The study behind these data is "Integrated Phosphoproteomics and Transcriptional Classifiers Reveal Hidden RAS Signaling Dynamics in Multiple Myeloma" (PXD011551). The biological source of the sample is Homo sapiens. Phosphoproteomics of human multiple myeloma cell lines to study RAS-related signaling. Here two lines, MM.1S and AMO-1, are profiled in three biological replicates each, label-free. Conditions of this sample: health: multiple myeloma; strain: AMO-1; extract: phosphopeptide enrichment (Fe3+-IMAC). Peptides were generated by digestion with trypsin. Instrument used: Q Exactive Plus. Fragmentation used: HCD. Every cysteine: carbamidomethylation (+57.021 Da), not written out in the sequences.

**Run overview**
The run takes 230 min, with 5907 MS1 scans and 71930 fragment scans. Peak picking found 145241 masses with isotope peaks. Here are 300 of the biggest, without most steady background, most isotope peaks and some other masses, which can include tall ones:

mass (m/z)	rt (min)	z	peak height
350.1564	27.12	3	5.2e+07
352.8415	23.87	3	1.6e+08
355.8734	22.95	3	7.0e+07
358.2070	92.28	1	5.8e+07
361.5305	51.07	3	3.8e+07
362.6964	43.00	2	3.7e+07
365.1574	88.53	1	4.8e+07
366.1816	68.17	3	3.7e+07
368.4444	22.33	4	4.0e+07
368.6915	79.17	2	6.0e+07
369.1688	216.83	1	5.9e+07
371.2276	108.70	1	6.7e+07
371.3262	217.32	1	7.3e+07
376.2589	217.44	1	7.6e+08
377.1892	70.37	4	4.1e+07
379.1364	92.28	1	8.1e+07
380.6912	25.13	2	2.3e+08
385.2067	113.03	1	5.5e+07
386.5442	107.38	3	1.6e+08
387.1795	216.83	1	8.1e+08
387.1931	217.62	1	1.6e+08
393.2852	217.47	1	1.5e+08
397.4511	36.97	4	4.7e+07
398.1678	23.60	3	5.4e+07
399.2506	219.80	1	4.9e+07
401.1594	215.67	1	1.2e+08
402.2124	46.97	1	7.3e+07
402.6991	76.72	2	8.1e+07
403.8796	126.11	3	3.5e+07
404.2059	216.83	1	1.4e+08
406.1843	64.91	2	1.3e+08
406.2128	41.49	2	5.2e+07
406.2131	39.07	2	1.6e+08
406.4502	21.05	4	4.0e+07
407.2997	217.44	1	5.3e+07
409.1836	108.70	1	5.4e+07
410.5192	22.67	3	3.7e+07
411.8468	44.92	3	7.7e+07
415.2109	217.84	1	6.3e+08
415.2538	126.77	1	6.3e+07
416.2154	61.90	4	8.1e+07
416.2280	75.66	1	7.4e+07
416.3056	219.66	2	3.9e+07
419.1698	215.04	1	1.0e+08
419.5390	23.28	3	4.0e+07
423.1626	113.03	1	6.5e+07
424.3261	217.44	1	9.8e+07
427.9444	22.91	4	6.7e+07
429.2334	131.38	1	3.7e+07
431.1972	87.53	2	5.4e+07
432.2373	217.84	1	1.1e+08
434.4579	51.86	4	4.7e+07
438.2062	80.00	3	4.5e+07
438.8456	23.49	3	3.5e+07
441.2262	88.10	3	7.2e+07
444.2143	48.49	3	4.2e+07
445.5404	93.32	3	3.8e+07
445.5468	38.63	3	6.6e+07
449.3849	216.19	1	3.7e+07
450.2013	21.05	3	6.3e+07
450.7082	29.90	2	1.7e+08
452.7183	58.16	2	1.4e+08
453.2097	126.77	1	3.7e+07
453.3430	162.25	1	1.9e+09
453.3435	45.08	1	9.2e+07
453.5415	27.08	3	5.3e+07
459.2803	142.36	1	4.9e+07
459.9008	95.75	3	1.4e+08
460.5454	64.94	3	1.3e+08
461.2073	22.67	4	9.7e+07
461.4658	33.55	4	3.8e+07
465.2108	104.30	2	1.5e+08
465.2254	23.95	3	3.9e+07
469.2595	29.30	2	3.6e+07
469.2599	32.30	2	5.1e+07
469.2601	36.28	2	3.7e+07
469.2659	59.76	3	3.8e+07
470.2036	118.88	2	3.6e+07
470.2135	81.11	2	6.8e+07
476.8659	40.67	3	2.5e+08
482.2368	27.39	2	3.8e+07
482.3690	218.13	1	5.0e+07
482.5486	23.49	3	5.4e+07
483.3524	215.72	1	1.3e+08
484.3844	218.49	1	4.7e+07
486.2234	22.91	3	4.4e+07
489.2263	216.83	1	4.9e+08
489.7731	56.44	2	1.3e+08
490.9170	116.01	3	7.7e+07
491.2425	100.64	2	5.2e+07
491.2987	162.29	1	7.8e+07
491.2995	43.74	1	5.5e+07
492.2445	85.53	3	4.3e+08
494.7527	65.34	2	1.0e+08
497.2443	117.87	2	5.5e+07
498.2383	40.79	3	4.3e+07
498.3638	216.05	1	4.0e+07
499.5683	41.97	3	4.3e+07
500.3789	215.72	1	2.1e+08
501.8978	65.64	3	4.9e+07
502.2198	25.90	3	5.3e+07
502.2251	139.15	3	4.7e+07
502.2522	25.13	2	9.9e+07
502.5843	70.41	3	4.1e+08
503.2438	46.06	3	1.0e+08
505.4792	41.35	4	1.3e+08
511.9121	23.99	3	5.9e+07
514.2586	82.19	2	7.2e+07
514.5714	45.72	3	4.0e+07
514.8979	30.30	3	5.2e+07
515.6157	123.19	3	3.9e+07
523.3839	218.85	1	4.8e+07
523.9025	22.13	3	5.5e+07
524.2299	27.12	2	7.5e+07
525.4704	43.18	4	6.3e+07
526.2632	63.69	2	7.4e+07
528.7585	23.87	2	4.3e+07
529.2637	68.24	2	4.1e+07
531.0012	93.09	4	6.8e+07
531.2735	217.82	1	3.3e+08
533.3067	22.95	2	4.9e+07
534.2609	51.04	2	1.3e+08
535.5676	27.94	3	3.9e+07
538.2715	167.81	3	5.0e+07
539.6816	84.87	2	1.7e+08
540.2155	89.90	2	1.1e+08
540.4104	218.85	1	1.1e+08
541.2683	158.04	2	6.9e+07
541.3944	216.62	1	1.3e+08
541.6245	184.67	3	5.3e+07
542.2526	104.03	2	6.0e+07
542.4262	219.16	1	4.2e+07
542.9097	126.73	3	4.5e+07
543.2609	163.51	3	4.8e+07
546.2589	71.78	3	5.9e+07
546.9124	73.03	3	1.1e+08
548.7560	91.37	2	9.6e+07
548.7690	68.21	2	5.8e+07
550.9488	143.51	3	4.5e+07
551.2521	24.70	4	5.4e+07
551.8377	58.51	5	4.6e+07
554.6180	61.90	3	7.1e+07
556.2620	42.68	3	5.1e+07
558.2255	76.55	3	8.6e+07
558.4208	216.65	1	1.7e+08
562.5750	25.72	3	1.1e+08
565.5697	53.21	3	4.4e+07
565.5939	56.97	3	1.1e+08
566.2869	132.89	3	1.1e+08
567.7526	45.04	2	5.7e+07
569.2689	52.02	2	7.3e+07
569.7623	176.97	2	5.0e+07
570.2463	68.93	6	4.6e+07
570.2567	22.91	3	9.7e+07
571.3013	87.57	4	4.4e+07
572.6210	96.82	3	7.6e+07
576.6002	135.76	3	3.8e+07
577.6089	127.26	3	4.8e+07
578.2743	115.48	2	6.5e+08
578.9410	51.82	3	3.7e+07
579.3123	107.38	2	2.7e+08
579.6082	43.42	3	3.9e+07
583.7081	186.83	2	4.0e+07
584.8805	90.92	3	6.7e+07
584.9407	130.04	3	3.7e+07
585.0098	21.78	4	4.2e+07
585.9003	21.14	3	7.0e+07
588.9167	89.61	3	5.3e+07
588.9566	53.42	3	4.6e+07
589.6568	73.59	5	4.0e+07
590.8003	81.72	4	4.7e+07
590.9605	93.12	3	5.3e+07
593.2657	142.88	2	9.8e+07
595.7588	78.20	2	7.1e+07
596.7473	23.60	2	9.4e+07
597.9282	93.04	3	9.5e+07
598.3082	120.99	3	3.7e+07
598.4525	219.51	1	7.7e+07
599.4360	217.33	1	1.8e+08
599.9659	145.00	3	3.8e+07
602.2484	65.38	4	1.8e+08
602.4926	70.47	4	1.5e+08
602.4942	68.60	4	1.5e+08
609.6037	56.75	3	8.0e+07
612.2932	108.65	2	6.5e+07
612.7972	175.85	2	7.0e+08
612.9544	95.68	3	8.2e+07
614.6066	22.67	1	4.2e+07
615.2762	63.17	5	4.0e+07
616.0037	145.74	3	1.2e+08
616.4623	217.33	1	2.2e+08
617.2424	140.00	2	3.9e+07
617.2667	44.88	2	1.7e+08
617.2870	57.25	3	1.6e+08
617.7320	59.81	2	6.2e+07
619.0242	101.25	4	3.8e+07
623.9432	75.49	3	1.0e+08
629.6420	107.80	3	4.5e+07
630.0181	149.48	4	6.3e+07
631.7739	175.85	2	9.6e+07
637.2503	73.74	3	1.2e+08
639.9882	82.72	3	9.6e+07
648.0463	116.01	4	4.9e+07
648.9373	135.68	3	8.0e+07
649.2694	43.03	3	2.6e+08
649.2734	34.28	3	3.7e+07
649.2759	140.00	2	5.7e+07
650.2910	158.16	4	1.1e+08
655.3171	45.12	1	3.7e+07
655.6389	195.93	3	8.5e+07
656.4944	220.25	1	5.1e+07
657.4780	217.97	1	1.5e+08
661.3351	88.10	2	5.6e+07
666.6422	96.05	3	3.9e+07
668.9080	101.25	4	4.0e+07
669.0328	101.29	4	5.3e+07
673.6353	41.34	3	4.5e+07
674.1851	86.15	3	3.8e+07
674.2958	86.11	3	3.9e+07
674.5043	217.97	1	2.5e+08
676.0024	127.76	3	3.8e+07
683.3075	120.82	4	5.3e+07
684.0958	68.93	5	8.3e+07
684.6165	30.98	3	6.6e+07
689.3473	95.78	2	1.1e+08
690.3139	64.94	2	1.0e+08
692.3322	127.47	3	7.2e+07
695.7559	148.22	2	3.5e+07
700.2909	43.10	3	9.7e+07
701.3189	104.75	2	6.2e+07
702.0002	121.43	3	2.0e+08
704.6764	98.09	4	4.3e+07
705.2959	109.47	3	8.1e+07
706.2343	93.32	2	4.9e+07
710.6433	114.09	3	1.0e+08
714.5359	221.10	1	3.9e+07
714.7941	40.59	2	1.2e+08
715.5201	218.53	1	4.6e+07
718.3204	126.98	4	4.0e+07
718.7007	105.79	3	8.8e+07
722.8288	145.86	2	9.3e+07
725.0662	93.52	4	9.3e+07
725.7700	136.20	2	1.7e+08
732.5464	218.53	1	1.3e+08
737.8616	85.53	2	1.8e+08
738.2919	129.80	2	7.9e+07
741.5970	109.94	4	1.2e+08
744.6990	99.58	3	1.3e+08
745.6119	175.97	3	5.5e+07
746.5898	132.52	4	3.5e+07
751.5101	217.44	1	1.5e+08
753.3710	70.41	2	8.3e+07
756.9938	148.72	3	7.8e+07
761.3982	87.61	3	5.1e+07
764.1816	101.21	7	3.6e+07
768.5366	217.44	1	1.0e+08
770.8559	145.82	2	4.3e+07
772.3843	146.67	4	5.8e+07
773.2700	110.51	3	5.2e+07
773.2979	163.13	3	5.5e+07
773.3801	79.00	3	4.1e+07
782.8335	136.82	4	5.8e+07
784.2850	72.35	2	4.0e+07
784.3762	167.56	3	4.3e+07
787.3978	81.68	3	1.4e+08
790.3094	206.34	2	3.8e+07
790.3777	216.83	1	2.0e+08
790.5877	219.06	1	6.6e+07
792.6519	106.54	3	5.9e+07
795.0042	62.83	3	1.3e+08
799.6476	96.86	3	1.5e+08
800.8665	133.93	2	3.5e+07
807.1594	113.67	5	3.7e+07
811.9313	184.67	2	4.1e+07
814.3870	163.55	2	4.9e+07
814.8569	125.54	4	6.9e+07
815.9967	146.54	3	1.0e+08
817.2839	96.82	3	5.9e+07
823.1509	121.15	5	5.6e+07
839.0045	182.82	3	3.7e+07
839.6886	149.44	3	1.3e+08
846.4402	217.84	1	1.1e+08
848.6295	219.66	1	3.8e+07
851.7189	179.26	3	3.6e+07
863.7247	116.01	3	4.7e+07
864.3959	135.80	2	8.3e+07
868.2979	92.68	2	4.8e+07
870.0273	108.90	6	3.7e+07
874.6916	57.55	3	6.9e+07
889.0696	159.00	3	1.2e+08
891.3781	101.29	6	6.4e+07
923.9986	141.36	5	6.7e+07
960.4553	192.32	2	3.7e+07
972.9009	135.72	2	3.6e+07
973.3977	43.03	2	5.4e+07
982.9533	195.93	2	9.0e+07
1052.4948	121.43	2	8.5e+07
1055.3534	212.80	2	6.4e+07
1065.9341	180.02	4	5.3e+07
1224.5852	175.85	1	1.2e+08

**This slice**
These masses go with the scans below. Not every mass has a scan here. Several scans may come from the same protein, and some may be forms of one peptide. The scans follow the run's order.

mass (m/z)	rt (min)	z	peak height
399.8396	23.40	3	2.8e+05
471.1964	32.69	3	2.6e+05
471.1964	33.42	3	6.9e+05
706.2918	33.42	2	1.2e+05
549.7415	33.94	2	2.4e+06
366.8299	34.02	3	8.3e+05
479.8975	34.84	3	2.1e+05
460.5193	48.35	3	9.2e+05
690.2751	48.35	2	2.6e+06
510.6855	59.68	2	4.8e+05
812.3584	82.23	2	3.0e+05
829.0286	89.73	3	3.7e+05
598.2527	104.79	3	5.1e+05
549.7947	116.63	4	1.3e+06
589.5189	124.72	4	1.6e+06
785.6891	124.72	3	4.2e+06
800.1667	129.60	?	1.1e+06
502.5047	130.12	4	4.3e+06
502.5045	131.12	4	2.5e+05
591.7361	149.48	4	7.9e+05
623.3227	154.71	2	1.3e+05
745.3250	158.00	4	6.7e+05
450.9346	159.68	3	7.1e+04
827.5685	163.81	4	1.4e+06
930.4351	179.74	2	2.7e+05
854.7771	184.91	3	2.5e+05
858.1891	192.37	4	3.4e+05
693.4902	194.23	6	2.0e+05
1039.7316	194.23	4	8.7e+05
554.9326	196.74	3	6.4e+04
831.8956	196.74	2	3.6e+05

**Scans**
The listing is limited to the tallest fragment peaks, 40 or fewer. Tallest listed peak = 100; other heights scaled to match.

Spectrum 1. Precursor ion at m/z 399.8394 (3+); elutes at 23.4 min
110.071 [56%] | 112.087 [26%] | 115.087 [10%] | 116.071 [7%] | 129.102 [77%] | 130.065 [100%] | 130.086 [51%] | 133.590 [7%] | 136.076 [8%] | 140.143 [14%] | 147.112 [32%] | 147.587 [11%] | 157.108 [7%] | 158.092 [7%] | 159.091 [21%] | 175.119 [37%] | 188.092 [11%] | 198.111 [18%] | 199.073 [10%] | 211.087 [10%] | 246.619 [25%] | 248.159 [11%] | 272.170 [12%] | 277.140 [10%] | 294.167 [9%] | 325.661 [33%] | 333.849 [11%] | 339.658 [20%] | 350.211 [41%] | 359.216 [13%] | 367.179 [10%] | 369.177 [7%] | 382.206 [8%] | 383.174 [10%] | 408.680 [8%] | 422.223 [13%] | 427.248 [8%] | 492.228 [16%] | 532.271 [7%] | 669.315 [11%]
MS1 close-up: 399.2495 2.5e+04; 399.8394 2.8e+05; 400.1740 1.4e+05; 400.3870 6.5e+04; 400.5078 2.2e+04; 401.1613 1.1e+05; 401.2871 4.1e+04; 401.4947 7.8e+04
Identified fragments: {"y1 +K": 147.112, "y2 +T": 248.159, "y4 +SS": 422.223, "b2 +HR": 294.167, "b2^2": 147.587, "y1-18": 129.102, "y1-17": 130.086, "y2-17^2": 116.071, "y3-18^2": 159.091, "b2-17": 277.140, "b4-98": 492.228, "b4-98^2": 246.619, "b5-98^2": 339.658, "b6-98^2": 383.174, "parent-98^3": 367.179, "H immonium": 110.071, "R-17 immonium": 112.087}
Match: HRES[Phospho]WSSTK
ID confidence: 99%
Alternative assignments: none

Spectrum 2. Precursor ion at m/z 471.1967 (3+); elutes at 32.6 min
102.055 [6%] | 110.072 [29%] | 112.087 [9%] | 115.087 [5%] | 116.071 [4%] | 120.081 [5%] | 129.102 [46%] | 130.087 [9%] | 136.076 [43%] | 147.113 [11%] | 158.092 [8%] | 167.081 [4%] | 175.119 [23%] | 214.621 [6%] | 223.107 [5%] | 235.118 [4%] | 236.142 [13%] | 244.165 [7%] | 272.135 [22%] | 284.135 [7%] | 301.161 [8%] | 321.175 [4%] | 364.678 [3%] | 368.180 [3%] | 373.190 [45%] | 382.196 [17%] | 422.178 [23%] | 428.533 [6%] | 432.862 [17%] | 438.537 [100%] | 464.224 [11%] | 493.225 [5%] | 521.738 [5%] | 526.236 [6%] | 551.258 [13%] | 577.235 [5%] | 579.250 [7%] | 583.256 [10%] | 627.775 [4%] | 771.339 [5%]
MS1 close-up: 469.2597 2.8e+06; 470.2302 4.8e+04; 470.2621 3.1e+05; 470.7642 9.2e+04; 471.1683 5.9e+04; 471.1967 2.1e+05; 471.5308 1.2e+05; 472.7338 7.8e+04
Identified fragments: {"y1 +R": 175.119, "b2 +RD": 272.135, "b3^2 +R": 214.621, "y1-17": 158.092, "y3-98": 301.161, "y4-98": 464.224, "y5-98": 551.258, "y7-98": 771.339, "y9-98^2": 521.738, "y10-98^2": 579.250, "b4-17": 526.236, "b5-17": 583.256, "parent-98^3": 438.537, "R-17 immonium": 112.087, "Y immonium": 136.076}
Match: RDRDGYSYGS[Phospho]R
ID confidence: 95%
Alternative assignments: none

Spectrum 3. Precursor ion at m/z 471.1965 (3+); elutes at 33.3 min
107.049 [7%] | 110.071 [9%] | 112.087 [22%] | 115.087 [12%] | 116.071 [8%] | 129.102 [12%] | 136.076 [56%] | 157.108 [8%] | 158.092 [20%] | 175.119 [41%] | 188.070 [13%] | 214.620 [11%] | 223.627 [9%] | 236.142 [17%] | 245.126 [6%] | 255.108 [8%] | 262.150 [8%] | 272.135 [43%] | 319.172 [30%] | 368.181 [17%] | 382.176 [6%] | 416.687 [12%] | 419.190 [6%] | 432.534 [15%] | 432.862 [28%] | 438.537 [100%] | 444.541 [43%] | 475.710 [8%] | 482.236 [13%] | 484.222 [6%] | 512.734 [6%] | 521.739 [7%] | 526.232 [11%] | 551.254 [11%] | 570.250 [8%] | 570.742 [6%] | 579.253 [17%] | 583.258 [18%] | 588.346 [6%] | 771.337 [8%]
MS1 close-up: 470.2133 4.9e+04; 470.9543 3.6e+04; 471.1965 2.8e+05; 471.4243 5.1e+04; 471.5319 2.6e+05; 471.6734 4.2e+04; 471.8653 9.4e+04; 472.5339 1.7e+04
Same precursor as scan 2. A modification may sit on another residue here, which would move the fragments between the two sites. Recurring here: that scan's b2, b3^2 and y1.
Identified fragments: {"y1 +R": 175.119, "y2 +S": 262.150, "y3 +G": 319.172, "y4 +Y": 482.236, "b2 +RD": 272.135, "b3^2 +R": 214.620, "b6^2 +DGY": 382.176, "y1-18": 157.108, "y1-17": 158.092, "y2-17": 245.126, "y5-98": 551.254, "y7-98": 771.337, "y9-98^2": 521.739, "y10-98^2": 579.253, "b2-17": 255.108, "b4-17": 526.232, "b5-17": 583.258, "b7-98^2": 416.687, "b10-98^2": 570.250, "parent-98^3": 438.537, "R-17 immonium": 112.087, "Y immonium": 136.076}
Match: RDRDGYS[Phospho]YGSR
ID confidence: 99%
Alternative assignments: none

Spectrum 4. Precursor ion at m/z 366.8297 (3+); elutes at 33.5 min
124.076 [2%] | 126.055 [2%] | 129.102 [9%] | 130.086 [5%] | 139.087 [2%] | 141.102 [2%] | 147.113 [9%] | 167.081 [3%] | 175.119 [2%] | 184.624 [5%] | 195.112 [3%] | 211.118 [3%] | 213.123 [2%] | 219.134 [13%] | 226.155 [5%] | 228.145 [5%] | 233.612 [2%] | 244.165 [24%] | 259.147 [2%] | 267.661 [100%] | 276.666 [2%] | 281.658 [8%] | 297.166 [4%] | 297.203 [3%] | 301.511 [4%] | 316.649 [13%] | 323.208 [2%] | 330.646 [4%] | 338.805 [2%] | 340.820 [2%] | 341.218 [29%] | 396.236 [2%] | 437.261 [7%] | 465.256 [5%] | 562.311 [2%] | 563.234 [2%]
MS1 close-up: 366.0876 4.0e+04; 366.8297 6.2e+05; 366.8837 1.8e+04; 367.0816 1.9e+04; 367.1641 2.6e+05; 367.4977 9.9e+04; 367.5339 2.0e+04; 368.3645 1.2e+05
Identified fragments: {"y1 +K": 147.113, "y2 +P": 244.165, "y3 +P": 341.218, "b2 +AR": 228.145, "y1-18": 129.102, "y1-17": 130.086, "y2-18": 226.155, "y3-18": 323.208, "b2-17": 211.118, "b3-98": 297.166, "b4-98": 396.236, "b5-98": 563.234, "b6-98^2": 330.646}
Match: ARS[Phospho]VS[Phospho]PPPK
ID confidence: 99%
Alternative assignments: none

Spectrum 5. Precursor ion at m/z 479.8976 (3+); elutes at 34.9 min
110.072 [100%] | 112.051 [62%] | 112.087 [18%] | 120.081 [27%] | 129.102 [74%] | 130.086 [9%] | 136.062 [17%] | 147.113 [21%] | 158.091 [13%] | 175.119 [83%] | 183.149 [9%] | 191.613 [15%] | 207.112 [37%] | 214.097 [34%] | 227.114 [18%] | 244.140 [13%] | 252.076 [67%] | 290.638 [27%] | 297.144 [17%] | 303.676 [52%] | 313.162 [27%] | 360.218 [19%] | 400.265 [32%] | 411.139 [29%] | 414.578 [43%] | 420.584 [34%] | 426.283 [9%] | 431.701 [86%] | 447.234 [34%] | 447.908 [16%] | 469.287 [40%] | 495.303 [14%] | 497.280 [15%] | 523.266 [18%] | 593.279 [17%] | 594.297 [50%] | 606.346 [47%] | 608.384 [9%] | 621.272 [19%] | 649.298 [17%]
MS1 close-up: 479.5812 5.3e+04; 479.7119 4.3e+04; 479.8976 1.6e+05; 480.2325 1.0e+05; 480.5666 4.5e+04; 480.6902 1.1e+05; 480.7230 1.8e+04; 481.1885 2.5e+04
Identified fragments: {"y1 +R": 175.119, "y3 +PK": 400.265, "b2 +SR": 244.140, "b3 +S[Phospho]": 411.139, "b5 +PI": 621.272, "y1-17": 158.091, "y4-98": 469.287, "y5-98": 606.346, "y5-98^2": 303.676, "y6-98^2": 360.218, "b2-17": 227.114, "b3-98": 313.162, "a5": 593.279, "parent-98^3": 447.234, "H immonium": 110.072, "R-17 immonium": 112.087}
Match: SRS[Phospho]PIIHS[Phospho]PKR
ID confidence: 98%
Alternative assignments: none

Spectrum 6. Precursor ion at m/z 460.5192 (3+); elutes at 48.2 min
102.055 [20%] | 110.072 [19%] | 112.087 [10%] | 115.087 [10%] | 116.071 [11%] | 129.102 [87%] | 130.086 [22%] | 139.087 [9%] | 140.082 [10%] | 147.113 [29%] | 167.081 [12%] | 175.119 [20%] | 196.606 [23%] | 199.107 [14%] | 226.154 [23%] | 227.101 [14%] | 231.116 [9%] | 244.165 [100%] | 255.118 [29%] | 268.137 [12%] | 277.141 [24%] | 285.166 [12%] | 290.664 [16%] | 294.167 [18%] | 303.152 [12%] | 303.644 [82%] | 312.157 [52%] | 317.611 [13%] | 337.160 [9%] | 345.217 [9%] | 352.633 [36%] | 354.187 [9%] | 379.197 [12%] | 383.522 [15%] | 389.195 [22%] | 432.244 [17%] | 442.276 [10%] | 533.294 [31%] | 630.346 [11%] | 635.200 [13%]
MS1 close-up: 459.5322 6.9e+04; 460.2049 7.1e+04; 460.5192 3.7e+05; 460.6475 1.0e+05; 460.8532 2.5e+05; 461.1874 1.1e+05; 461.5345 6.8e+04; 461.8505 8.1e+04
Identified fragments: {"y1 +K": 147.113, "y2 +P": 244.165, "y3 +T": 345.217, "y4 +S": 432.244, "y5 +T": 533.294, "y6 +P": 630.346, "b2 +QR": 285.166, "y1-18": 129.102, "y1-17": 130.086, "y2-18": 226.154, "b2-17": 268.137, "b3-98": 354.187, "R-17 immonium": 112.087}
Match: QRS[Phospho]MS[Phospho]PTSTPK
ID confidence: 99%
Alternative assignments: none

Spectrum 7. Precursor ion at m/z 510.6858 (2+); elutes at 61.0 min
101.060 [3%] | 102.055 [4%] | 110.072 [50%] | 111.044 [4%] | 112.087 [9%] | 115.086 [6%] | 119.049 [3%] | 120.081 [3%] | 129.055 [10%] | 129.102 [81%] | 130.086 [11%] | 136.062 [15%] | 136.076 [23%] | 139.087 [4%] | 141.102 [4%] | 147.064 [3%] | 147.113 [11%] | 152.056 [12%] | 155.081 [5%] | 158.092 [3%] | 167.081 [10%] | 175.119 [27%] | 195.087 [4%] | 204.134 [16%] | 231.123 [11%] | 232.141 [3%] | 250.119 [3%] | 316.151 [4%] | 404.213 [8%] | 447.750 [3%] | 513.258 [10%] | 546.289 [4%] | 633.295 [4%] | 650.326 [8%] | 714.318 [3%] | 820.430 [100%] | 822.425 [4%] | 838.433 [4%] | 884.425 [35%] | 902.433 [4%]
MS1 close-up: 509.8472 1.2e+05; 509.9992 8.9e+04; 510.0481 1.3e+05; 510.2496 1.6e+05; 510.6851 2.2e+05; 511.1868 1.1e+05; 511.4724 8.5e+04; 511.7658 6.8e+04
Identified fragments: nothing assigned
Match: no confident match

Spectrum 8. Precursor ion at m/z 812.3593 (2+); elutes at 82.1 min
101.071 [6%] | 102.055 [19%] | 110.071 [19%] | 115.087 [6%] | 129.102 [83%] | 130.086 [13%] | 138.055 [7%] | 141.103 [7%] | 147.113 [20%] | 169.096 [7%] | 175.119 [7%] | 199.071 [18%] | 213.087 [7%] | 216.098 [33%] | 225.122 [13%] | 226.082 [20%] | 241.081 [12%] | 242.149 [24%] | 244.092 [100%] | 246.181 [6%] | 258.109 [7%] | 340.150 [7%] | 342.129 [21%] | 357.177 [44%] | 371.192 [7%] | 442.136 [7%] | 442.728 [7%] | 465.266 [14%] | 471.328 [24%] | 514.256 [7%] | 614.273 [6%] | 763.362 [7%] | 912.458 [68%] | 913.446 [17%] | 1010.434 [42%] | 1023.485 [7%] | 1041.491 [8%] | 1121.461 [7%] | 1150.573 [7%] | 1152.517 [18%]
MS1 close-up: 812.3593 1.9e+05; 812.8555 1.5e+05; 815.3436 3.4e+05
Identified fragments: {"y1 +K": 147.113, "y2 +V": 246.181, "y4 +PK": 471.328, "y8": 1010.434, "b2 +NE": 244.092, "b3 +L": 357.177, "b5 +QE": 614.273, "y1-18": 129.102, "y1-17": 130.086, "y8-98": 912.458, "y9-18": 1121.461, "b2-18": 226.082, "b3-17": 340.150, "a2": 216.098, "parent-98^2": 763.362, "int(LQ)": 242.149, "int(QE)": 258.109, "int(ELQ)": 371.192, "Q immonium": 101.071, "E immonium": 102.055}
Match: NELQEPCDS[Phospho]PKVK
ID confidence: 99%
Alternative assignments: none

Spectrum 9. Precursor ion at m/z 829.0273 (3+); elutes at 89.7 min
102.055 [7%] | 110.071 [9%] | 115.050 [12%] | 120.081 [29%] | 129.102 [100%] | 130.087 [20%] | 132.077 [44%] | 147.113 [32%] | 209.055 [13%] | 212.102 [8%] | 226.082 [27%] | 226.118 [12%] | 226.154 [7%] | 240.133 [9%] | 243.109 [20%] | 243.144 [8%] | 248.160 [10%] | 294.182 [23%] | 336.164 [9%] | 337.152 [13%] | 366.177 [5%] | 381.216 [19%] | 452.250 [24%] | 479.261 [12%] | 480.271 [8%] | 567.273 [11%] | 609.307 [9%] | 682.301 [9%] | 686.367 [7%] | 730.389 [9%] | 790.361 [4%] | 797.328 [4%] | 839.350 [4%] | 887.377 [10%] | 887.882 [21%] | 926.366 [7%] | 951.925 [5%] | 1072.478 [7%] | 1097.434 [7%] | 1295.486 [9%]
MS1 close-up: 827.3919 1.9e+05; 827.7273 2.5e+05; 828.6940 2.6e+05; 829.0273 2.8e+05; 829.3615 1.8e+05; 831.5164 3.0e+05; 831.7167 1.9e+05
Identified fragments: {"y1 +K": 147.113, "y2 +F": 294.182, "y3 +S": 381.216, "y4 +A": 452.250, "y5 +D": 567.273, "y6 +D": 682.301, "y7 +D": 797.328, "y8 +E": 926.366, "y10 +GN": 1097.434, "b2 +NQ": 243.109, "y1-18": 129.102, "y1-17": 130.087, "y12-98": 1295.486, "y17-98^2": 887.377, "y20-98^2": 1072.478, "b2-17": 226.082, "int(PN)": 212.102, "int(KP)": 226.154, "int(KN)": 243.144, "int(PGPN)": 366.177, "int(PGPNI)": 479.261, "E immonium": 102.055, "F immonium": 120.081, "y17-98^2 13C": 887.882}
Match: NQKNKPGPNIES[Phospho]GNEDDDASFK isolated at M+1
ID confidence: 85%
Alternative assignments: NQKNKPGPN[Deamidated]IES[Phospho]GNEDDDASFK (10%)
A deamidated peptide is hard to tell from a heavier isotope of the unmodified one.

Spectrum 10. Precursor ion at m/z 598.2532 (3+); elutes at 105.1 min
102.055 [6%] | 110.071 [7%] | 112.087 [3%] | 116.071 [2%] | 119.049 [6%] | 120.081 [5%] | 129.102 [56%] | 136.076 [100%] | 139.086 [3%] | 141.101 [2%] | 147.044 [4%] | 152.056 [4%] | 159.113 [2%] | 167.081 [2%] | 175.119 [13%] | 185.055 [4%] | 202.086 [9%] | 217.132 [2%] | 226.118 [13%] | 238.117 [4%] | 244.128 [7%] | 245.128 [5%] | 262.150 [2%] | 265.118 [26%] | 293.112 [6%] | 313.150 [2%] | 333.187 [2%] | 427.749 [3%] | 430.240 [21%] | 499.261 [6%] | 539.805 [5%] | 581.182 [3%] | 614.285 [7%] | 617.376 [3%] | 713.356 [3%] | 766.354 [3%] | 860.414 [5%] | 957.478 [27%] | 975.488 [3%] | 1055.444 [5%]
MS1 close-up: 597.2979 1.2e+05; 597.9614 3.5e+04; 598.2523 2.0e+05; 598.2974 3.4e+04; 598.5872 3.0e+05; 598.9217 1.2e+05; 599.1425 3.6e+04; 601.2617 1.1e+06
Identified fragments: {"y1 +R": 175.119, "y2 +S": 262.150, "y3 +A": 333.187, "y4 +P": 430.240, "y9": 1055.444, "b2 +YE": 293.112, "y5-98": 499.261, "y6-98": 614.285, "y7-98": 713.356, "y9-98": 957.478, "y14-98^2": 766.354, "a2": 265.118, "int(PF-28)": 217.132, "int(DK)": 244.128, "int(PF)": 245.128, "E immonium": 102.055, "R-17 immonium": 112.087, "F immonium": 120.081, "Y immonium": 136.076}
Match: YEDSDKPFVDS[Phospho]PASR
ID confidence: 99%
Alternative assignments: none

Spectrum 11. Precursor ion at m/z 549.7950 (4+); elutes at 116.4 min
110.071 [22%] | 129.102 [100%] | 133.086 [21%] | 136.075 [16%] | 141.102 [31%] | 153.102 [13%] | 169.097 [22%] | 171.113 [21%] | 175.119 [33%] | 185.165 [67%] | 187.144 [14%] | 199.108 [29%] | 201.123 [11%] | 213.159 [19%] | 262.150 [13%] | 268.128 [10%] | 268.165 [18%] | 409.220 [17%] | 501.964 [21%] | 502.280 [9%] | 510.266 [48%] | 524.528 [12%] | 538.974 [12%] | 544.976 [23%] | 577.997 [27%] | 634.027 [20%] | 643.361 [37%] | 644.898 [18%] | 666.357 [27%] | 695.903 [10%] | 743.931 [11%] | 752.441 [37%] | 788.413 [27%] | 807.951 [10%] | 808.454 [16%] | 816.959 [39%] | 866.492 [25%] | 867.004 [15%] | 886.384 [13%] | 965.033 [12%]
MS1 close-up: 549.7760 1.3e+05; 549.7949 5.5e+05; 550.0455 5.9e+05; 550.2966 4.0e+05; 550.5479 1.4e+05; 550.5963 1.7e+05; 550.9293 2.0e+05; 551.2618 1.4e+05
Identified fragments: {"y1 +R": 175.119, "y2 +S": 262.150, "y3 +F": 409.220, "y4 +T": 510.266, "y6 +GV": 666.357, "y11^2": 644.898, "y13^2 +SQ": 752.441, "y13^3": 501.964, "y14^2 +E": 816.959, "y14^3": 544.976, "y15^2 +V": 866.492, "y15^3": 577.997, "y18^4 +PS[Phospho]V": 524.528, "b2 +TP": 199.108, "y13-17^2": 743.931, "y14-18^2": 807.951, "y14-17^2": 808.454, "b3-98": 268.128, "a2": 171.113, "int(VT)": 201.123}
Match: TPS[Phospho]VVESQKRPLKGVTFSR
ID confidence: 75%
Alternative assignments: T[Phospho]PSVVESQKRPLKGVTFSR (20%)
These differ only in where the modification sits.

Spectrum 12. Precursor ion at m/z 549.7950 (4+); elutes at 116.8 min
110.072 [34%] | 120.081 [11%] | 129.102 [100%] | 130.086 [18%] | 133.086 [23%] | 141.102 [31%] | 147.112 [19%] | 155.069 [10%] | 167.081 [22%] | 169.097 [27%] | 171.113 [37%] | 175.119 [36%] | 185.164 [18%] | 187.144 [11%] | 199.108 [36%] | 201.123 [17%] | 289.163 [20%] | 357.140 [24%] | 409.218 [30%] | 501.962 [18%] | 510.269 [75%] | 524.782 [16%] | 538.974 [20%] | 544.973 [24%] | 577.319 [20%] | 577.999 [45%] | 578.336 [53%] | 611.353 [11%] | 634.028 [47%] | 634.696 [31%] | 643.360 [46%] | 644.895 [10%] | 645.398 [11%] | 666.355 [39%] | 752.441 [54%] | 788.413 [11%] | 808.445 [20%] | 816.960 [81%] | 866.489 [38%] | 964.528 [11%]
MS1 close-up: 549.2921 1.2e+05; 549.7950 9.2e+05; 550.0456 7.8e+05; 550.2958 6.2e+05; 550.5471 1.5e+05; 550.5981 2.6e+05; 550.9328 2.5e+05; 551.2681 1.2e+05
Identified fragments: {"y1 +R": 175.119, "y3 +FS": 409.218, "y4 +T": 510.269, "y6 +GV": 666.355, "y11^2": 644.895, "y13^2 +SQ": 752.441, "y13^3": 501.962, "y14^2 +E": 816.960, "y14^3": 544.973, "y15^2 +V": 866.489, "y15^3": 577.999, "b2 +TP": 199.108, "y14-17^2": 808.445, "a2": 171.113, "int(VT)": 201.123, "F immonium": 120.081, "y15^3 13C": 578.336, "y11^2 13C": 645.398}
Match: TPS[Phospho]VVESQKRPLKGVTFSR
ID confidence: 70%
Alternative assignments: T[Phospho]PSVVESQKRPLKGVTFSR (30%)
These differ only in where the modification sits.

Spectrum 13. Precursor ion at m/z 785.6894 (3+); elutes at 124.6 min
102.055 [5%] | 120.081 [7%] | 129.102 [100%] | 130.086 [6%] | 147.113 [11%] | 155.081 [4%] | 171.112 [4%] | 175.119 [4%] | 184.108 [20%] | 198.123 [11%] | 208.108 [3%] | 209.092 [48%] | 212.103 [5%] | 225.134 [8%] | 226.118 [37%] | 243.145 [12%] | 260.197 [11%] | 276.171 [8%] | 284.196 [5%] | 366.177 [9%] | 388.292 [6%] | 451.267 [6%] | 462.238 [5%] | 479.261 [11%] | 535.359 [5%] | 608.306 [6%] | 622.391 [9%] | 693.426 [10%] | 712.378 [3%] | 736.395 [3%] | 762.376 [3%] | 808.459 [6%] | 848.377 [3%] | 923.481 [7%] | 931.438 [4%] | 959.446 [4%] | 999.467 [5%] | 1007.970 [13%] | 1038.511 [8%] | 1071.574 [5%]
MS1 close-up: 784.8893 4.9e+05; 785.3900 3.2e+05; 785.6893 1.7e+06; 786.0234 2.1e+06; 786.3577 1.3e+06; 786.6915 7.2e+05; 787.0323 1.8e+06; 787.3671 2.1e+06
Identified fragments: {"y1 +K": 147.113, "y2 +I": 260.197, "y3 +K": 388.292, "y4 +F": 535.359, "y5 +S": 622.391, "y6 +A": 693.426, "y7 +D": 808.459, "y8 +D": 923.481, "y9 +D": 1038.511, "b2 +NK": 243.145, "y1-18": 129.102, "y1-17": 130.086, "y18-98^2": 959.446, "y19-98^2": 1007.970, "b2-18": 225.134, "b2-17": 226.118, "int(PGPN)": 366.177, "int(PGPNI)": 479.261, "int(PGPNIE)": 608.306, "E immonium": 102.055, "F immonium": 120.081}
Match: NKPGPNIES[Phospho]GNEDDDASFKIK
ID confidence: 99%
Alternative assignments: none

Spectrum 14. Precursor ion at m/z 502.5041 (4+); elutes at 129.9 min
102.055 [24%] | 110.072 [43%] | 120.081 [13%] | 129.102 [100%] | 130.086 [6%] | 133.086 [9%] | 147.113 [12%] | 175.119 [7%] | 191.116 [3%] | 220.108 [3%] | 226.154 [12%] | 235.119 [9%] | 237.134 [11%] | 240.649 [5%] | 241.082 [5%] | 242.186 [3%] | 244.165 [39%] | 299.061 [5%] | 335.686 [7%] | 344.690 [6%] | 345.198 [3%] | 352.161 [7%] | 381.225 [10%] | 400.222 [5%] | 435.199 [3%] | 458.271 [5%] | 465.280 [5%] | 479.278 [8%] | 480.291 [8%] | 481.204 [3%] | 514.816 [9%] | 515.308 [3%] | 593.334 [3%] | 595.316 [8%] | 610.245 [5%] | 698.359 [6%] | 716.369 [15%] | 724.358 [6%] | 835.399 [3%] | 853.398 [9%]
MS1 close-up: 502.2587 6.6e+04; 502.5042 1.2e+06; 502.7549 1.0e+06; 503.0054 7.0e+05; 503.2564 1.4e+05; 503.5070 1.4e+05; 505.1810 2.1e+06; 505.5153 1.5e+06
Identified fragments: {"y1 +K": 147.113, "y2 +P": 244.165, "y3 +H": 381.225, "y3^2": 191.116, "y4 +V": 480.291, "y4^2": 240.649, "y5 +D": 595.316, "y6 +E": 724.358, "y7 +E": 853.398, "b2 +LK": 242.186, "y1-18": 129.102, "y1-17": 130.086, "y2-18": 226.154, "y7-18": 835.399, "b8-98^2": 479.278, "b10-98^2": 593.334, "int(HP)": 235.119, "int(VH)": 237.134, "int(DVH)": 352.161, "int(EDVH)": 481.204, "E immonium": 102.055, "H immonium": 110.072, "F immonium": 120.081}
Match: LKETRIS[Phospho]FVEEDVHPK
ID confidence: 70%
Alternative assignments: LKET[Phospho]RISFVEEDVHPK (25%)
These differ only in where the modification sits.

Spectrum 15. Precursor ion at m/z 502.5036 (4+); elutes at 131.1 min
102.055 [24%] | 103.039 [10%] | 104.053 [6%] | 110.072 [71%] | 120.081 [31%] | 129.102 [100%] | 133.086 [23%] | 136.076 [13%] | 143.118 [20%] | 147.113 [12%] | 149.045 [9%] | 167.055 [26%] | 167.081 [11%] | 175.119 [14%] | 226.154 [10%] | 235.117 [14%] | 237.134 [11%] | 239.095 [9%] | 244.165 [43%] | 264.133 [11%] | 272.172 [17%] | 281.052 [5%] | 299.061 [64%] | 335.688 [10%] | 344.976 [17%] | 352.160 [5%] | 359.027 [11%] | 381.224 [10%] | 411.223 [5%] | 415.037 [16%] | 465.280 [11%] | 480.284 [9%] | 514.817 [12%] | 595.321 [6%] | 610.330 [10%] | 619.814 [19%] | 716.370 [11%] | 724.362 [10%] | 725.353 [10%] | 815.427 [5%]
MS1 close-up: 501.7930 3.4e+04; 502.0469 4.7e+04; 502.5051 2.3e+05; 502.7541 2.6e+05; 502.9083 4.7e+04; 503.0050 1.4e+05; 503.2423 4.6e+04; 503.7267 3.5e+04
Identified fragments: {"y1 +K": 147.113, "y2 +P": 244.165, "y3 +H": 381.224, "y5 +DV": 595.321, "y6 +E": 724.362, "y1-18": 129.102, "y2-18": 226.154, "int(DVH)": 352.160, "E immonium": 102.055, "H immonium": 110.072, "F immonium": 120.081}
Match: LKETRIS[Phospho]FVEEDVHPK
ID confidence: 60%
Alternative assignments: LKET[Phospho]RISFVEEDVHPK (30%)
These differ only in where the modification sits.

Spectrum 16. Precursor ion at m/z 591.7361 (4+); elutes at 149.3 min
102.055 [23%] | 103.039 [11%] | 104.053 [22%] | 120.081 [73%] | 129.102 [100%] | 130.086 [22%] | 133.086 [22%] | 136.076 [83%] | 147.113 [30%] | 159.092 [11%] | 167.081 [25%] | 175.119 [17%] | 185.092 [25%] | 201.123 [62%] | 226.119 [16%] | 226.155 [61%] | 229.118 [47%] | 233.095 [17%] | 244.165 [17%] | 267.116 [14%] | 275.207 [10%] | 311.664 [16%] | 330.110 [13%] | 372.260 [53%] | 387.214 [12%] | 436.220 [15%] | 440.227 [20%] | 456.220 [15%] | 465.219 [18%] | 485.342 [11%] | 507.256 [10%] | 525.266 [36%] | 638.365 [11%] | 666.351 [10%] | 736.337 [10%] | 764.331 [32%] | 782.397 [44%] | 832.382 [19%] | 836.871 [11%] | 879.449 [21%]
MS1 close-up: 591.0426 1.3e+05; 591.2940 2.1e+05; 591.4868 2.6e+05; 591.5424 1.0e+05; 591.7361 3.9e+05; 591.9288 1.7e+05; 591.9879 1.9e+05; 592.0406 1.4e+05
Identified fragments: {"y1 +K": 147.113, "y2 +K": 275.207, "y3 +P": 372.260, "y4 +L": 485.342, "b2 +VE": 229.118, "y1-18": 129.102, "y1-17": 130.086, "a2": 201.123, "E immonium": 102.055, "M immonium": 104.053, "F immonium": 120.081, "Y immonium": 136.076}
Match: VEMYS[Phospho]GS[Phospho]DDDDDFNKLPKK isolated at M+1
ID confidence: 50%
Alternative assignments: VEMY[Phospho]S[Phospho]GSDDDDDFNKLPKK isolated at M+1 (20%); VEMY[Phospho]SGS[Phospho]DDDDDFNKLPKK isolated at M+1 (20%)
These differ only in where the modification sits.

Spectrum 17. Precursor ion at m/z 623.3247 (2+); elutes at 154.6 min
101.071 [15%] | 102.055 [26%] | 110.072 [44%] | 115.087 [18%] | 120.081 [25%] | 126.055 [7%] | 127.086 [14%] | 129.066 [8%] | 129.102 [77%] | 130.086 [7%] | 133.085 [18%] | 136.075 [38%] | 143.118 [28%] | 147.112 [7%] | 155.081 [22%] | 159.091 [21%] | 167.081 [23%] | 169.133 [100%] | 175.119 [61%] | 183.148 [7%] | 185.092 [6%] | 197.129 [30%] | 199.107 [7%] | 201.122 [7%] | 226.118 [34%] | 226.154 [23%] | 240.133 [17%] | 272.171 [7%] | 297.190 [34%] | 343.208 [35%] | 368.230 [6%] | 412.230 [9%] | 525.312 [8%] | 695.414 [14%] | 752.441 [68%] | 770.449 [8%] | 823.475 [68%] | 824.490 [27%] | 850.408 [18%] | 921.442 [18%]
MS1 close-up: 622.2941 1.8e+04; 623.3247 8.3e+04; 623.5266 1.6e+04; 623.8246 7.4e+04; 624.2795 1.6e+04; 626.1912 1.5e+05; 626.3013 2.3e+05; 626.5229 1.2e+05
Identified fragments: {"y1 +R": 175.119, "y3 +PA": 343.208, "y8": 850.408, "b2 +AG": 129.066, "b3 +P": 226.118, "y4-98": 412.230, "y5-98": 525.312, "y7-98": 695.414, "y8-98": 752.441, "y9-98": 823.475, "a2": 101.071}
Match: AGPVAGGLLS[Phospho]PAR
ID confidence: 99%
Alternative assignments: none

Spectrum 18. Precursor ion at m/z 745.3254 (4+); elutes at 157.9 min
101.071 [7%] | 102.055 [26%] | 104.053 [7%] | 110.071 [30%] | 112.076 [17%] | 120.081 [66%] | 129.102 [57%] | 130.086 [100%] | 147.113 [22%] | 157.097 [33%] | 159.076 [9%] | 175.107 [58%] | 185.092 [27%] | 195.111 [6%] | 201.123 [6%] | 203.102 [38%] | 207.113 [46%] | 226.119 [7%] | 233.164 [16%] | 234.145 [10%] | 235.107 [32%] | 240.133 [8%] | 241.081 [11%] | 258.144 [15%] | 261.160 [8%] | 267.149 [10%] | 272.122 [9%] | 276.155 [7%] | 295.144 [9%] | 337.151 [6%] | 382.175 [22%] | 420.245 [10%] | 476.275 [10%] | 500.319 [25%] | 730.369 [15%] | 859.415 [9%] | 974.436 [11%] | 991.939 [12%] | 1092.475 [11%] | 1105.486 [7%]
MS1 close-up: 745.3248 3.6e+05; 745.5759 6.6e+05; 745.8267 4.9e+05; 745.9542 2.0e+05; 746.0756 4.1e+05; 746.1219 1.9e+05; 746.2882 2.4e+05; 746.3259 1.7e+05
Identified fragments: {"y1 +K": 147.113, "y2 +E": 276.155, "y4 +SL": 476.275, "b2 +TT": 203.102, "y1-18": 129.102, "y1-17": 130.086, "y2-18": 258.144, "y7-98": 730.369, "y8-98": 859.415, "y9-98": 974.436, "y10-98": 1105.486, "y17-98^2": 991.939, "y19-98^2": 1092.475, "b2-18": 185.092, "b3-18": 272.122, "a2": 175.107, "int(SL)": 201.123, "int(SF-28)": 207.113, "int(FL-28)": 233.164, "int(SF)": 235.107, "int(FL)": 261.160, "int(FF-28)": 267.149, "int(FF)": 295.144, "int(SFF)": 382.175, "Q immonium": 101.071, "E immonium": 102.055, "M immonium": 104.053, "H immonium": 110.071, "F immonium": 120.081}
Match: TTSFFLNSPEKEHQEMDEGS[Phospho]QSLEK
ID confidence: 75%
Alternative assignments: TTSFFLNSPEKEHQEMDEGSQS[Phospho]LEK (15%)
These differ only in where the modification sits.

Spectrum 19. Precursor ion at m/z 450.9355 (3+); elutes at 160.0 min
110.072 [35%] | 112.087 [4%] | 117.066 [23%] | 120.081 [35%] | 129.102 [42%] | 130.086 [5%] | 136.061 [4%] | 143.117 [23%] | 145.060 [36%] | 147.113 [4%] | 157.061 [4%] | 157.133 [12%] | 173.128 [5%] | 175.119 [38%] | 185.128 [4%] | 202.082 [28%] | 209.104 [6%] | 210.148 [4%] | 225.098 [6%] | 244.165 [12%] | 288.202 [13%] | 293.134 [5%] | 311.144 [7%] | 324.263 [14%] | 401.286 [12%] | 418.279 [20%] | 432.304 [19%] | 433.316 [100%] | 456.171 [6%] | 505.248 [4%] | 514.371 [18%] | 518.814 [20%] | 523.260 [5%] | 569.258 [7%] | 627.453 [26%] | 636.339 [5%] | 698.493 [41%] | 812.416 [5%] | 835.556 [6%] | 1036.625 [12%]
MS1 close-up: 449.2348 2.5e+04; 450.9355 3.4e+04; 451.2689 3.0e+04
Identified fragments: {"y1 +R": 175.119, "y2 +L": 288.202, "y3 +L": 401.286, "y4 +L": 514.371, "y5 +L": 627.453, "y6 +A": 698.493, "y7 +H": 835.556, "y7^2": 418.279, "y10 +GGS": 1036.625, "y10^2": 518.814, "b2 +SG": 145.060, "b3 +G": 202.082, "a2": 117.066, "int(AL-28)": 157.133, "int(AL)": 185.128, "int(HA)": 209.104, "int(SH)": 225.098, "H immonium": 110.072, "R-17 immonium": 112.087}
Match: SGGLGGSHALLLLR
ID confidence: 99%
Alternative assignments: none

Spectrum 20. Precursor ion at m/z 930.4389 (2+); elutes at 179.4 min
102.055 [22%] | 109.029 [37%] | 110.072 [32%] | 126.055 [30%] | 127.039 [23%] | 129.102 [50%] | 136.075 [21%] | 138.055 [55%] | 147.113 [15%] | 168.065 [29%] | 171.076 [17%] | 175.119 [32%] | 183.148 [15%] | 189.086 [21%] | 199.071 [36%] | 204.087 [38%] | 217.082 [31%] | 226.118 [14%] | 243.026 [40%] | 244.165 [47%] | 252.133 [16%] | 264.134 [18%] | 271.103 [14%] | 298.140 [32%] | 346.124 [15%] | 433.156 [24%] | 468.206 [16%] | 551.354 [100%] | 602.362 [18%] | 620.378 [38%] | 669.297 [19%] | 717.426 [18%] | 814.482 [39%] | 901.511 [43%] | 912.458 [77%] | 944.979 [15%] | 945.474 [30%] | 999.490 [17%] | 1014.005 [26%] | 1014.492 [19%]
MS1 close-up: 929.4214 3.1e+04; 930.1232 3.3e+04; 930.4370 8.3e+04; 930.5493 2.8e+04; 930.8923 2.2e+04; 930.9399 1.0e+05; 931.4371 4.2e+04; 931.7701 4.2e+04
Identified fragments: {"y1 +K": 147.113, "y2 +P": 244.165, "y5 +PPL": 551.354, "y8 +PPS[Phospho]": 912.458, "y9 +S": 999.490, "b2 +ES": 217.082, "y1-18": 129.102, "y6-98": 620.378, "y7-98": 717.426, "y8-98": 814.482, "y9-98": 901.511, "b2-18": 199.071, "b3-18": 298.140, "a1": 102.055, "a2": 189.086, "int(TED)": 346.124, "int(STED)": 433.156, "int(PPS[Phospho]PPL)": 669.297}
Match: ESVSTEDLSPPS[Phospho]PPLPK
ID confidence: 99%
Alternative assignments: none

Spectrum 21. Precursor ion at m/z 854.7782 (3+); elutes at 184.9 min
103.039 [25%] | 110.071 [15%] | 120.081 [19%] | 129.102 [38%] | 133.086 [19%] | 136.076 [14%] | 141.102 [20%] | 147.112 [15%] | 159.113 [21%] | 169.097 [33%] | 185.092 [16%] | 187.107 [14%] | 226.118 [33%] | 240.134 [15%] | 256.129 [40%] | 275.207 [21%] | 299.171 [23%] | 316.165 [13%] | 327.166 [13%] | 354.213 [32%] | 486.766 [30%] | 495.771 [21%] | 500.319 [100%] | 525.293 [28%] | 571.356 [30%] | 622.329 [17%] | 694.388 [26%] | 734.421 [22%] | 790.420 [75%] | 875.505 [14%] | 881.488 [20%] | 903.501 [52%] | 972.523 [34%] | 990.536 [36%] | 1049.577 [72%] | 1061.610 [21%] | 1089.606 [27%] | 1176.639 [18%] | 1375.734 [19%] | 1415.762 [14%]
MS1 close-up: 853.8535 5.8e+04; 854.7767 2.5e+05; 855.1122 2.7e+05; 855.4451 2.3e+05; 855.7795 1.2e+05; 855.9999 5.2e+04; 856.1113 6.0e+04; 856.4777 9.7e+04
Identified fragments: {"y1 +K": 147.112, "y2 +K": 275.207, "y4 +PQ": 500.319, "y5 +A": 571.356, "y6 +Y": 734.421, "y7 +F": 881.488, "y9 +PA": 1049.577, "y9^2": 525.293, "b2 +[Acetyl]-AA": 185.092, "b6": 622.329, "b8 +PA": 790.420, "b9 +I": 903.501, "b10 +S": 990.536, "b10^2": 495.771, "b11 +V": 1089.606, "b12 +S": 1176.639, "y1-18": 129.102, "y13-98": 1375.734, "b10-18": 972.523, "b10-18^2": 486.766, "b15-98": 1415.762, "a9": 875.505, "a11": 1061.610, "int(AP-28)": 141.102, "int(SV-28)": 159.113, "int(AP)": 169.097, "int(SV)": 187.107, "int(PQ)": 226.118, "int(APA)": 240.134, "int(SPA)": 256.129, "int(PAF)": 316.165, "int(PQK)": 354.213, "F immonium": 120.081, "Y immonium": 136.076}
Match: [Acetyl]-AAPRPSPAISVSVS[Phospho]APAFYAPQKK
ID confidence: 95%
Alternative assignments: none

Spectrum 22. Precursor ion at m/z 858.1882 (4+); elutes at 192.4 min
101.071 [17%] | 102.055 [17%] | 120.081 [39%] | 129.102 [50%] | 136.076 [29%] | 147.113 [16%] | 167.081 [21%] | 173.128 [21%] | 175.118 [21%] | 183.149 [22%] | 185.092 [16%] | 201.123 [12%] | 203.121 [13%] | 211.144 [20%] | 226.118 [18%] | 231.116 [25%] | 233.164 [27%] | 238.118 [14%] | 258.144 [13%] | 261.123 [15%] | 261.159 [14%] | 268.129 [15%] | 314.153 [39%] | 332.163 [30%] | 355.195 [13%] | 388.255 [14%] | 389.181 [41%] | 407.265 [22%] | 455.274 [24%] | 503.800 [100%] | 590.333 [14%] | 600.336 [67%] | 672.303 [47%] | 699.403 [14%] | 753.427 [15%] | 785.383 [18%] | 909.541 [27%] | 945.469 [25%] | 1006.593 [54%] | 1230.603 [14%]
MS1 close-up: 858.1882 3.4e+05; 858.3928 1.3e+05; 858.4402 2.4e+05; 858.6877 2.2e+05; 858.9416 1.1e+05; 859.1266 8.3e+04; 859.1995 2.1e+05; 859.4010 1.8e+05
Identified fragments: {"y1 +K": 147.113, "y3 +IQ": 388.255, "y5 +PD": 600.336, "y6 +V": 699.403, "y8 +PI": 909.541, "y8^2": 455.274, "y9 +P": 1006.593, "y9^2": 503.800, "b2 +FL": 261.159, "b5 +NKS": 590.333, "b8 +PEE": 945.469, "b11 +PST": 1230.603, "y1-18": 129.102, "y2-17": 258.144, "a2": 233.164, "int(SP-18)": 167.081, "int(TV-28)": 173.128, "int(PI-28)": 183.149, "int(SP)": 185.092, "int(TV)": 201.123, "int(PI)": 211.144, "int(PGTV)": 355.195, "int(PPIV)": 407.265, "Q immonium": 101.071, "E immonium": 102.055, "F immonium": 120.081}
Match: FLNKSPEEPSTPGTVVSS[Phospho]PSISTPPIVPDIQK isolated at M+1
ID confidence: 35%
Alternative assignments: FLNKSPEEPSTPGTVVS[Phospho]SPSISTPPIVPDIQK isolated at M+1 (10%); FLNKSPEEPSTPGTVVSSPSIS[Phospho]TPPIVPDIQK isolated at M+1 (10%); FLNKSPEEPSTPGTVVSSPS[Phospho]ISTPPIVPDIQK isolated at M+1 (10%)
These differ only in where the modification sits.

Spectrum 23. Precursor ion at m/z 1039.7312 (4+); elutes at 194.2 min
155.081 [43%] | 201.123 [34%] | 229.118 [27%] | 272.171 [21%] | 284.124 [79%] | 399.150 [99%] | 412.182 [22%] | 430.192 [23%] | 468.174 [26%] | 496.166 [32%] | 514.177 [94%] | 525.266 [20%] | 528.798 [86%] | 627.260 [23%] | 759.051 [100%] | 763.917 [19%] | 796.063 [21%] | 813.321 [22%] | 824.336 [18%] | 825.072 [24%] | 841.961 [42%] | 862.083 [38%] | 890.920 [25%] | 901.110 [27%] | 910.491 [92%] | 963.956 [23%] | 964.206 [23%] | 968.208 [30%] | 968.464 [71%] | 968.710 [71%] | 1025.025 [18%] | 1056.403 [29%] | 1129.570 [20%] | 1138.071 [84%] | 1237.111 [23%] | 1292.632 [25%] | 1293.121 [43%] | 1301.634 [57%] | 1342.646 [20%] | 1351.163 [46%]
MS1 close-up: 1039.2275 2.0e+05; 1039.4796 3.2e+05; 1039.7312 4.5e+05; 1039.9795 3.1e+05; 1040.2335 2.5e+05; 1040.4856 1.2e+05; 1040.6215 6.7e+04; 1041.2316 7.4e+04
Identified fragments: {"y2 +PR": 272.171, "y9^2": 528.798, "y13^2": 763.917, "y15^2 +GV": 841.961, "y16^2 +H": 910.491, "y18^2 +ND": 1025.025, "y20^2 +PE": 1138.071, "y20^3": 759.051, "b3 +ADP": 284.124, "b8": 813.321, "y22-98^2": 1237.111, "y23-98^2": 1301.634, "y24-98^2": 1351.163, "int(PG)": 155.081, "int(TV)": 201.123, "int(DL)": 229.118, "int(DPGE)": 399.150, "int(PGEDD)": 514.177, "int(PGEDDL)": 627.260}
Match: ADPGEDDLGGTVDIVES[Phospho]EPENDHGVELLDQNSSIRVPR isolated at M+2
ID confidence: 90%
Alternative assignments: none

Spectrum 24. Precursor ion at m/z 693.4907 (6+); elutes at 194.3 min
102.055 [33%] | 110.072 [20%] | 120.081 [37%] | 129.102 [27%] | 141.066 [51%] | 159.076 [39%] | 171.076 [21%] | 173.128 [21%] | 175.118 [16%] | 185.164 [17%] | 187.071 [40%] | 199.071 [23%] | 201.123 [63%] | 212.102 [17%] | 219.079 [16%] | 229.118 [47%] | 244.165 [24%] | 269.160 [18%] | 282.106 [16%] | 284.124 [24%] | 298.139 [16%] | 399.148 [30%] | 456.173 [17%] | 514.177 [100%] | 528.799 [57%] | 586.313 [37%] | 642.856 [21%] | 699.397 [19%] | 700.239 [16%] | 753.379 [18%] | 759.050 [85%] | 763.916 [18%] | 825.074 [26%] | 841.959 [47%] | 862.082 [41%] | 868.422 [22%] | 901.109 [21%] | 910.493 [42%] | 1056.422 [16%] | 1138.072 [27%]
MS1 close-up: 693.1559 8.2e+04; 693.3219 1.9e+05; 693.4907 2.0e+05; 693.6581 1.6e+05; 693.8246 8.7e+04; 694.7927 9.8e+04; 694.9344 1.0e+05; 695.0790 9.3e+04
Identified fragments: {"y1 +R": 175.118, "y9^2": 528.799, "y10^2 +D": 586.313, "y11^2 +L": 642.856, "y12^2 +L": 699.397, "y13^2 +E": 763.916, "y15^2 +GV": 841.959, "y16^2 +H": 910.493, "y20^2": 1138.072, "y20^3": 759.050, "b2 +AD": 187.071, "b3 +P": 284.124, "b7": 700.239, "a2": 159.076, "int(TV-28)": 173.128, "int(TV)": 201.123, "int(DL)": 229.118, "int(DPGE)": 399.148, "int(PEND)": 456.173, "int(PGEDD)": 514.177, "E immonium": 102.055, "H immonium": 110.072}
Match: ADPGEDDLGGTVDIVES[Phospho]EPENDHGVELLDQNSSIRVPR isolated at M+2
ID confidence: 45%
Alternative assignments: ADPGEDDLGGT[Phospho]VDIVESEPENDHGVELLDQNSSIRVPR isolated at M+2 (45%)
These differ only in where the modification sits.

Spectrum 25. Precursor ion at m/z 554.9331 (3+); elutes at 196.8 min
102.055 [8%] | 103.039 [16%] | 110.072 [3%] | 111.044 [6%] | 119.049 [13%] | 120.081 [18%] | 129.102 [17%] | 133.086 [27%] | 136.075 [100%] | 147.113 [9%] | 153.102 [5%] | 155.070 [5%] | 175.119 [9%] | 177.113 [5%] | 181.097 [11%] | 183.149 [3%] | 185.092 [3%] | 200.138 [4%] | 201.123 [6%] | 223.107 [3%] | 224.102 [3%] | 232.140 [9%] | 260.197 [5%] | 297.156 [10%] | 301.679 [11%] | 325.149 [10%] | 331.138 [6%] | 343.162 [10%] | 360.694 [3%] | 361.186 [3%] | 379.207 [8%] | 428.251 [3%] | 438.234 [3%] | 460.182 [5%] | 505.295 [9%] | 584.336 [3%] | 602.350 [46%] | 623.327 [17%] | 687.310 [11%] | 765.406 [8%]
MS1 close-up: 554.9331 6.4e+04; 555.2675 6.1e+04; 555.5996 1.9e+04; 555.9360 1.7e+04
Identified fragments: {"y1 +K": 147.113, "y2 +L": 260.197, "y5 +SGT": 505.295, "y6 +P": 602.350, "y6^2": 301.679, "y7 +Y": 765.406, "y1-18": 129.102, "y4-17^2": 201.123, "y6-18": 584.336, "b3-98": 297.156, "b6-98": 687.310, "a2": 200.138, "int(PS)": 185.092, "int(PSGT)": 343.162, "E immonium": 102.055, "F immonium": 120.081, "Y immonium": 136.075}
Match: NLS[Phospho]FNELYPSGTLK
ID confidence: 99%
Alternative assignments: none

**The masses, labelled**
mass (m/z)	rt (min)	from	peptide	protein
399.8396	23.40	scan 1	HRES[Phospho]WSSTK	PCF11
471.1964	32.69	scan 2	RDRDGYSYGS[Phospho]R	SRSF6
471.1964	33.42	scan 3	RDRDGYS[Phospho]YGSR	SRSF6
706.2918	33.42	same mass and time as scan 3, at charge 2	RDRDGYS[Phospho]YGSR	SRSF6
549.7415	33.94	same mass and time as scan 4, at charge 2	ARS[Phospho]VS[Phospho]PPPK	SRSF6
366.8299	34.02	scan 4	ARS[Phospho]VS[Phospho]PPPK	SRSF6
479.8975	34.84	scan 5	SRS[Phospho]PIIHS[Phospho]PKR	PCF11
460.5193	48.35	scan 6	QRS[Phospho]MS[Phospho]PTSTPK	PCF11
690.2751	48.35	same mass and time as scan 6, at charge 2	QRS[Phospho]MS[Phospho]PTSTPK	PCF11
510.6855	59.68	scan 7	unlabelled	-
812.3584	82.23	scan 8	NELQEPCDS[Phospho]PKVK	PCF11
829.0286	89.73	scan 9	NQKNKPGPNIES[Phospho]GNEDDDASFK isolated at M+1	EIF5B
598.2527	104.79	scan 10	YEDSDKPFVDS[Phospho]PASR	PCF11
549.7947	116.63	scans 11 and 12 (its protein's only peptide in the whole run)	TPS[Phospho]VVESQKRPLKGVTFSR (site uncertain)	C2orf74 (rests on one peptide)
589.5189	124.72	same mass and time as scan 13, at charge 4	NKPGPNIES[Phospho]GNEDDDASFKIK	EIF5B
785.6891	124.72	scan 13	NKPGPNIES[Phospho]GNEDDDASFKIK	EIF5B
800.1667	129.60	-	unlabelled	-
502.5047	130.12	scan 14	LKETRIS[Phospho]FVEEDVHPK (site uncertain)	AHCTF1
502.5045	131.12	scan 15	LKETRIS[Phospho]FVEEDVHPK (site uncertain)	AHCTF1
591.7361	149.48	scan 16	VEMYS[Phospho]GS[Phospho]DDDDDFNKLPKK isolated at M+1 (site uncertain)	EIF5B
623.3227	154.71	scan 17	AGPVAGGLLS[Phospho]PAR	LRPPRC
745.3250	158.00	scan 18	TTSFFLNSPEKEHQEMDEGS[Phospho]QSLEK (site uncertain)	AHCTF1
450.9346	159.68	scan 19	SGGLGGSHALLLLR	LRPPRC
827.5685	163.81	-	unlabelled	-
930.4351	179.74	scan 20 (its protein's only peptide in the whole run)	ESVSTEDLSPPS[Phospho]PPLPK	REST (rests on one peptide)
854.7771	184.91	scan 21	[Acetyl]-AAPRPSPAISVSVS[Phospho]APAFYAPQKK	ZYX
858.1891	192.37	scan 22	FLNKSPEEPSTPGTVVSS[Phospho]PSISTPPIVPDIQK isolated at M+1 (only a guess)	PCF11, if the peptide is right
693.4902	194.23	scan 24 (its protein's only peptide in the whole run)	ADPGEDDLGGTVDIVES[Phospho]EPENDHGVELLDQNSSIRVPR isolated at M+2 (site uncertain)	ZFY (or a close relative) (rests on one peptide)
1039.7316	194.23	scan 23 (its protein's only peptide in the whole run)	ADPGEDDLGGTVDIVES[Phospho]EPENDHGVELLDQNSSIRVPR isolated at M+2	ZFY (or a close relative) (rests on one peptide)
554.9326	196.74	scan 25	NLS[Phospho]FNELYPSGTLK	AHCTF1
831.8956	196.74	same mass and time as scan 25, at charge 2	NLS[Phospho]FNELYPSGTLK	AHCTF1

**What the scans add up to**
- Scans 1, 5, 6, 8 and 10: 5 peptides of Pre-mRNA cleavage complex 2 protein Pcf11 (PCF11, O94913). These scans cover residues 487-497, 507-517, 621-629, 718-732 and 1512-1524 of its 1555 residues. Scan 22 may belong here too.
- Scans 2, 3 and 4: 2 peptides of Serine/arginine-rich splicing factor 6 (SRSF6, Q13247). These scans cover residues 75-85 and 312-320 of its 344 residues.
- Scans 9, 13 and 16: 3 peptides of Eukaryotic translation initiation factor 5B (EIF5B, O60841). These scans cover residues 131-149 and 203-226 of its 1220 residues.
- Scans 14, 15, 18 and 25: 3 peptides of Protein ELYS (AHCTF1, Q8WYP5). These scans cover residues 1226-1241, 1276-1300 and 1539-1552 of its 2266 residues.
- Scans 17 and 19: 2 peptides of Leucine-rich PPR motif-containing protein, mitochondrial (LRPPRC, P42704). These scans cover residues 45-57 and 115-128 of its 1394 residues.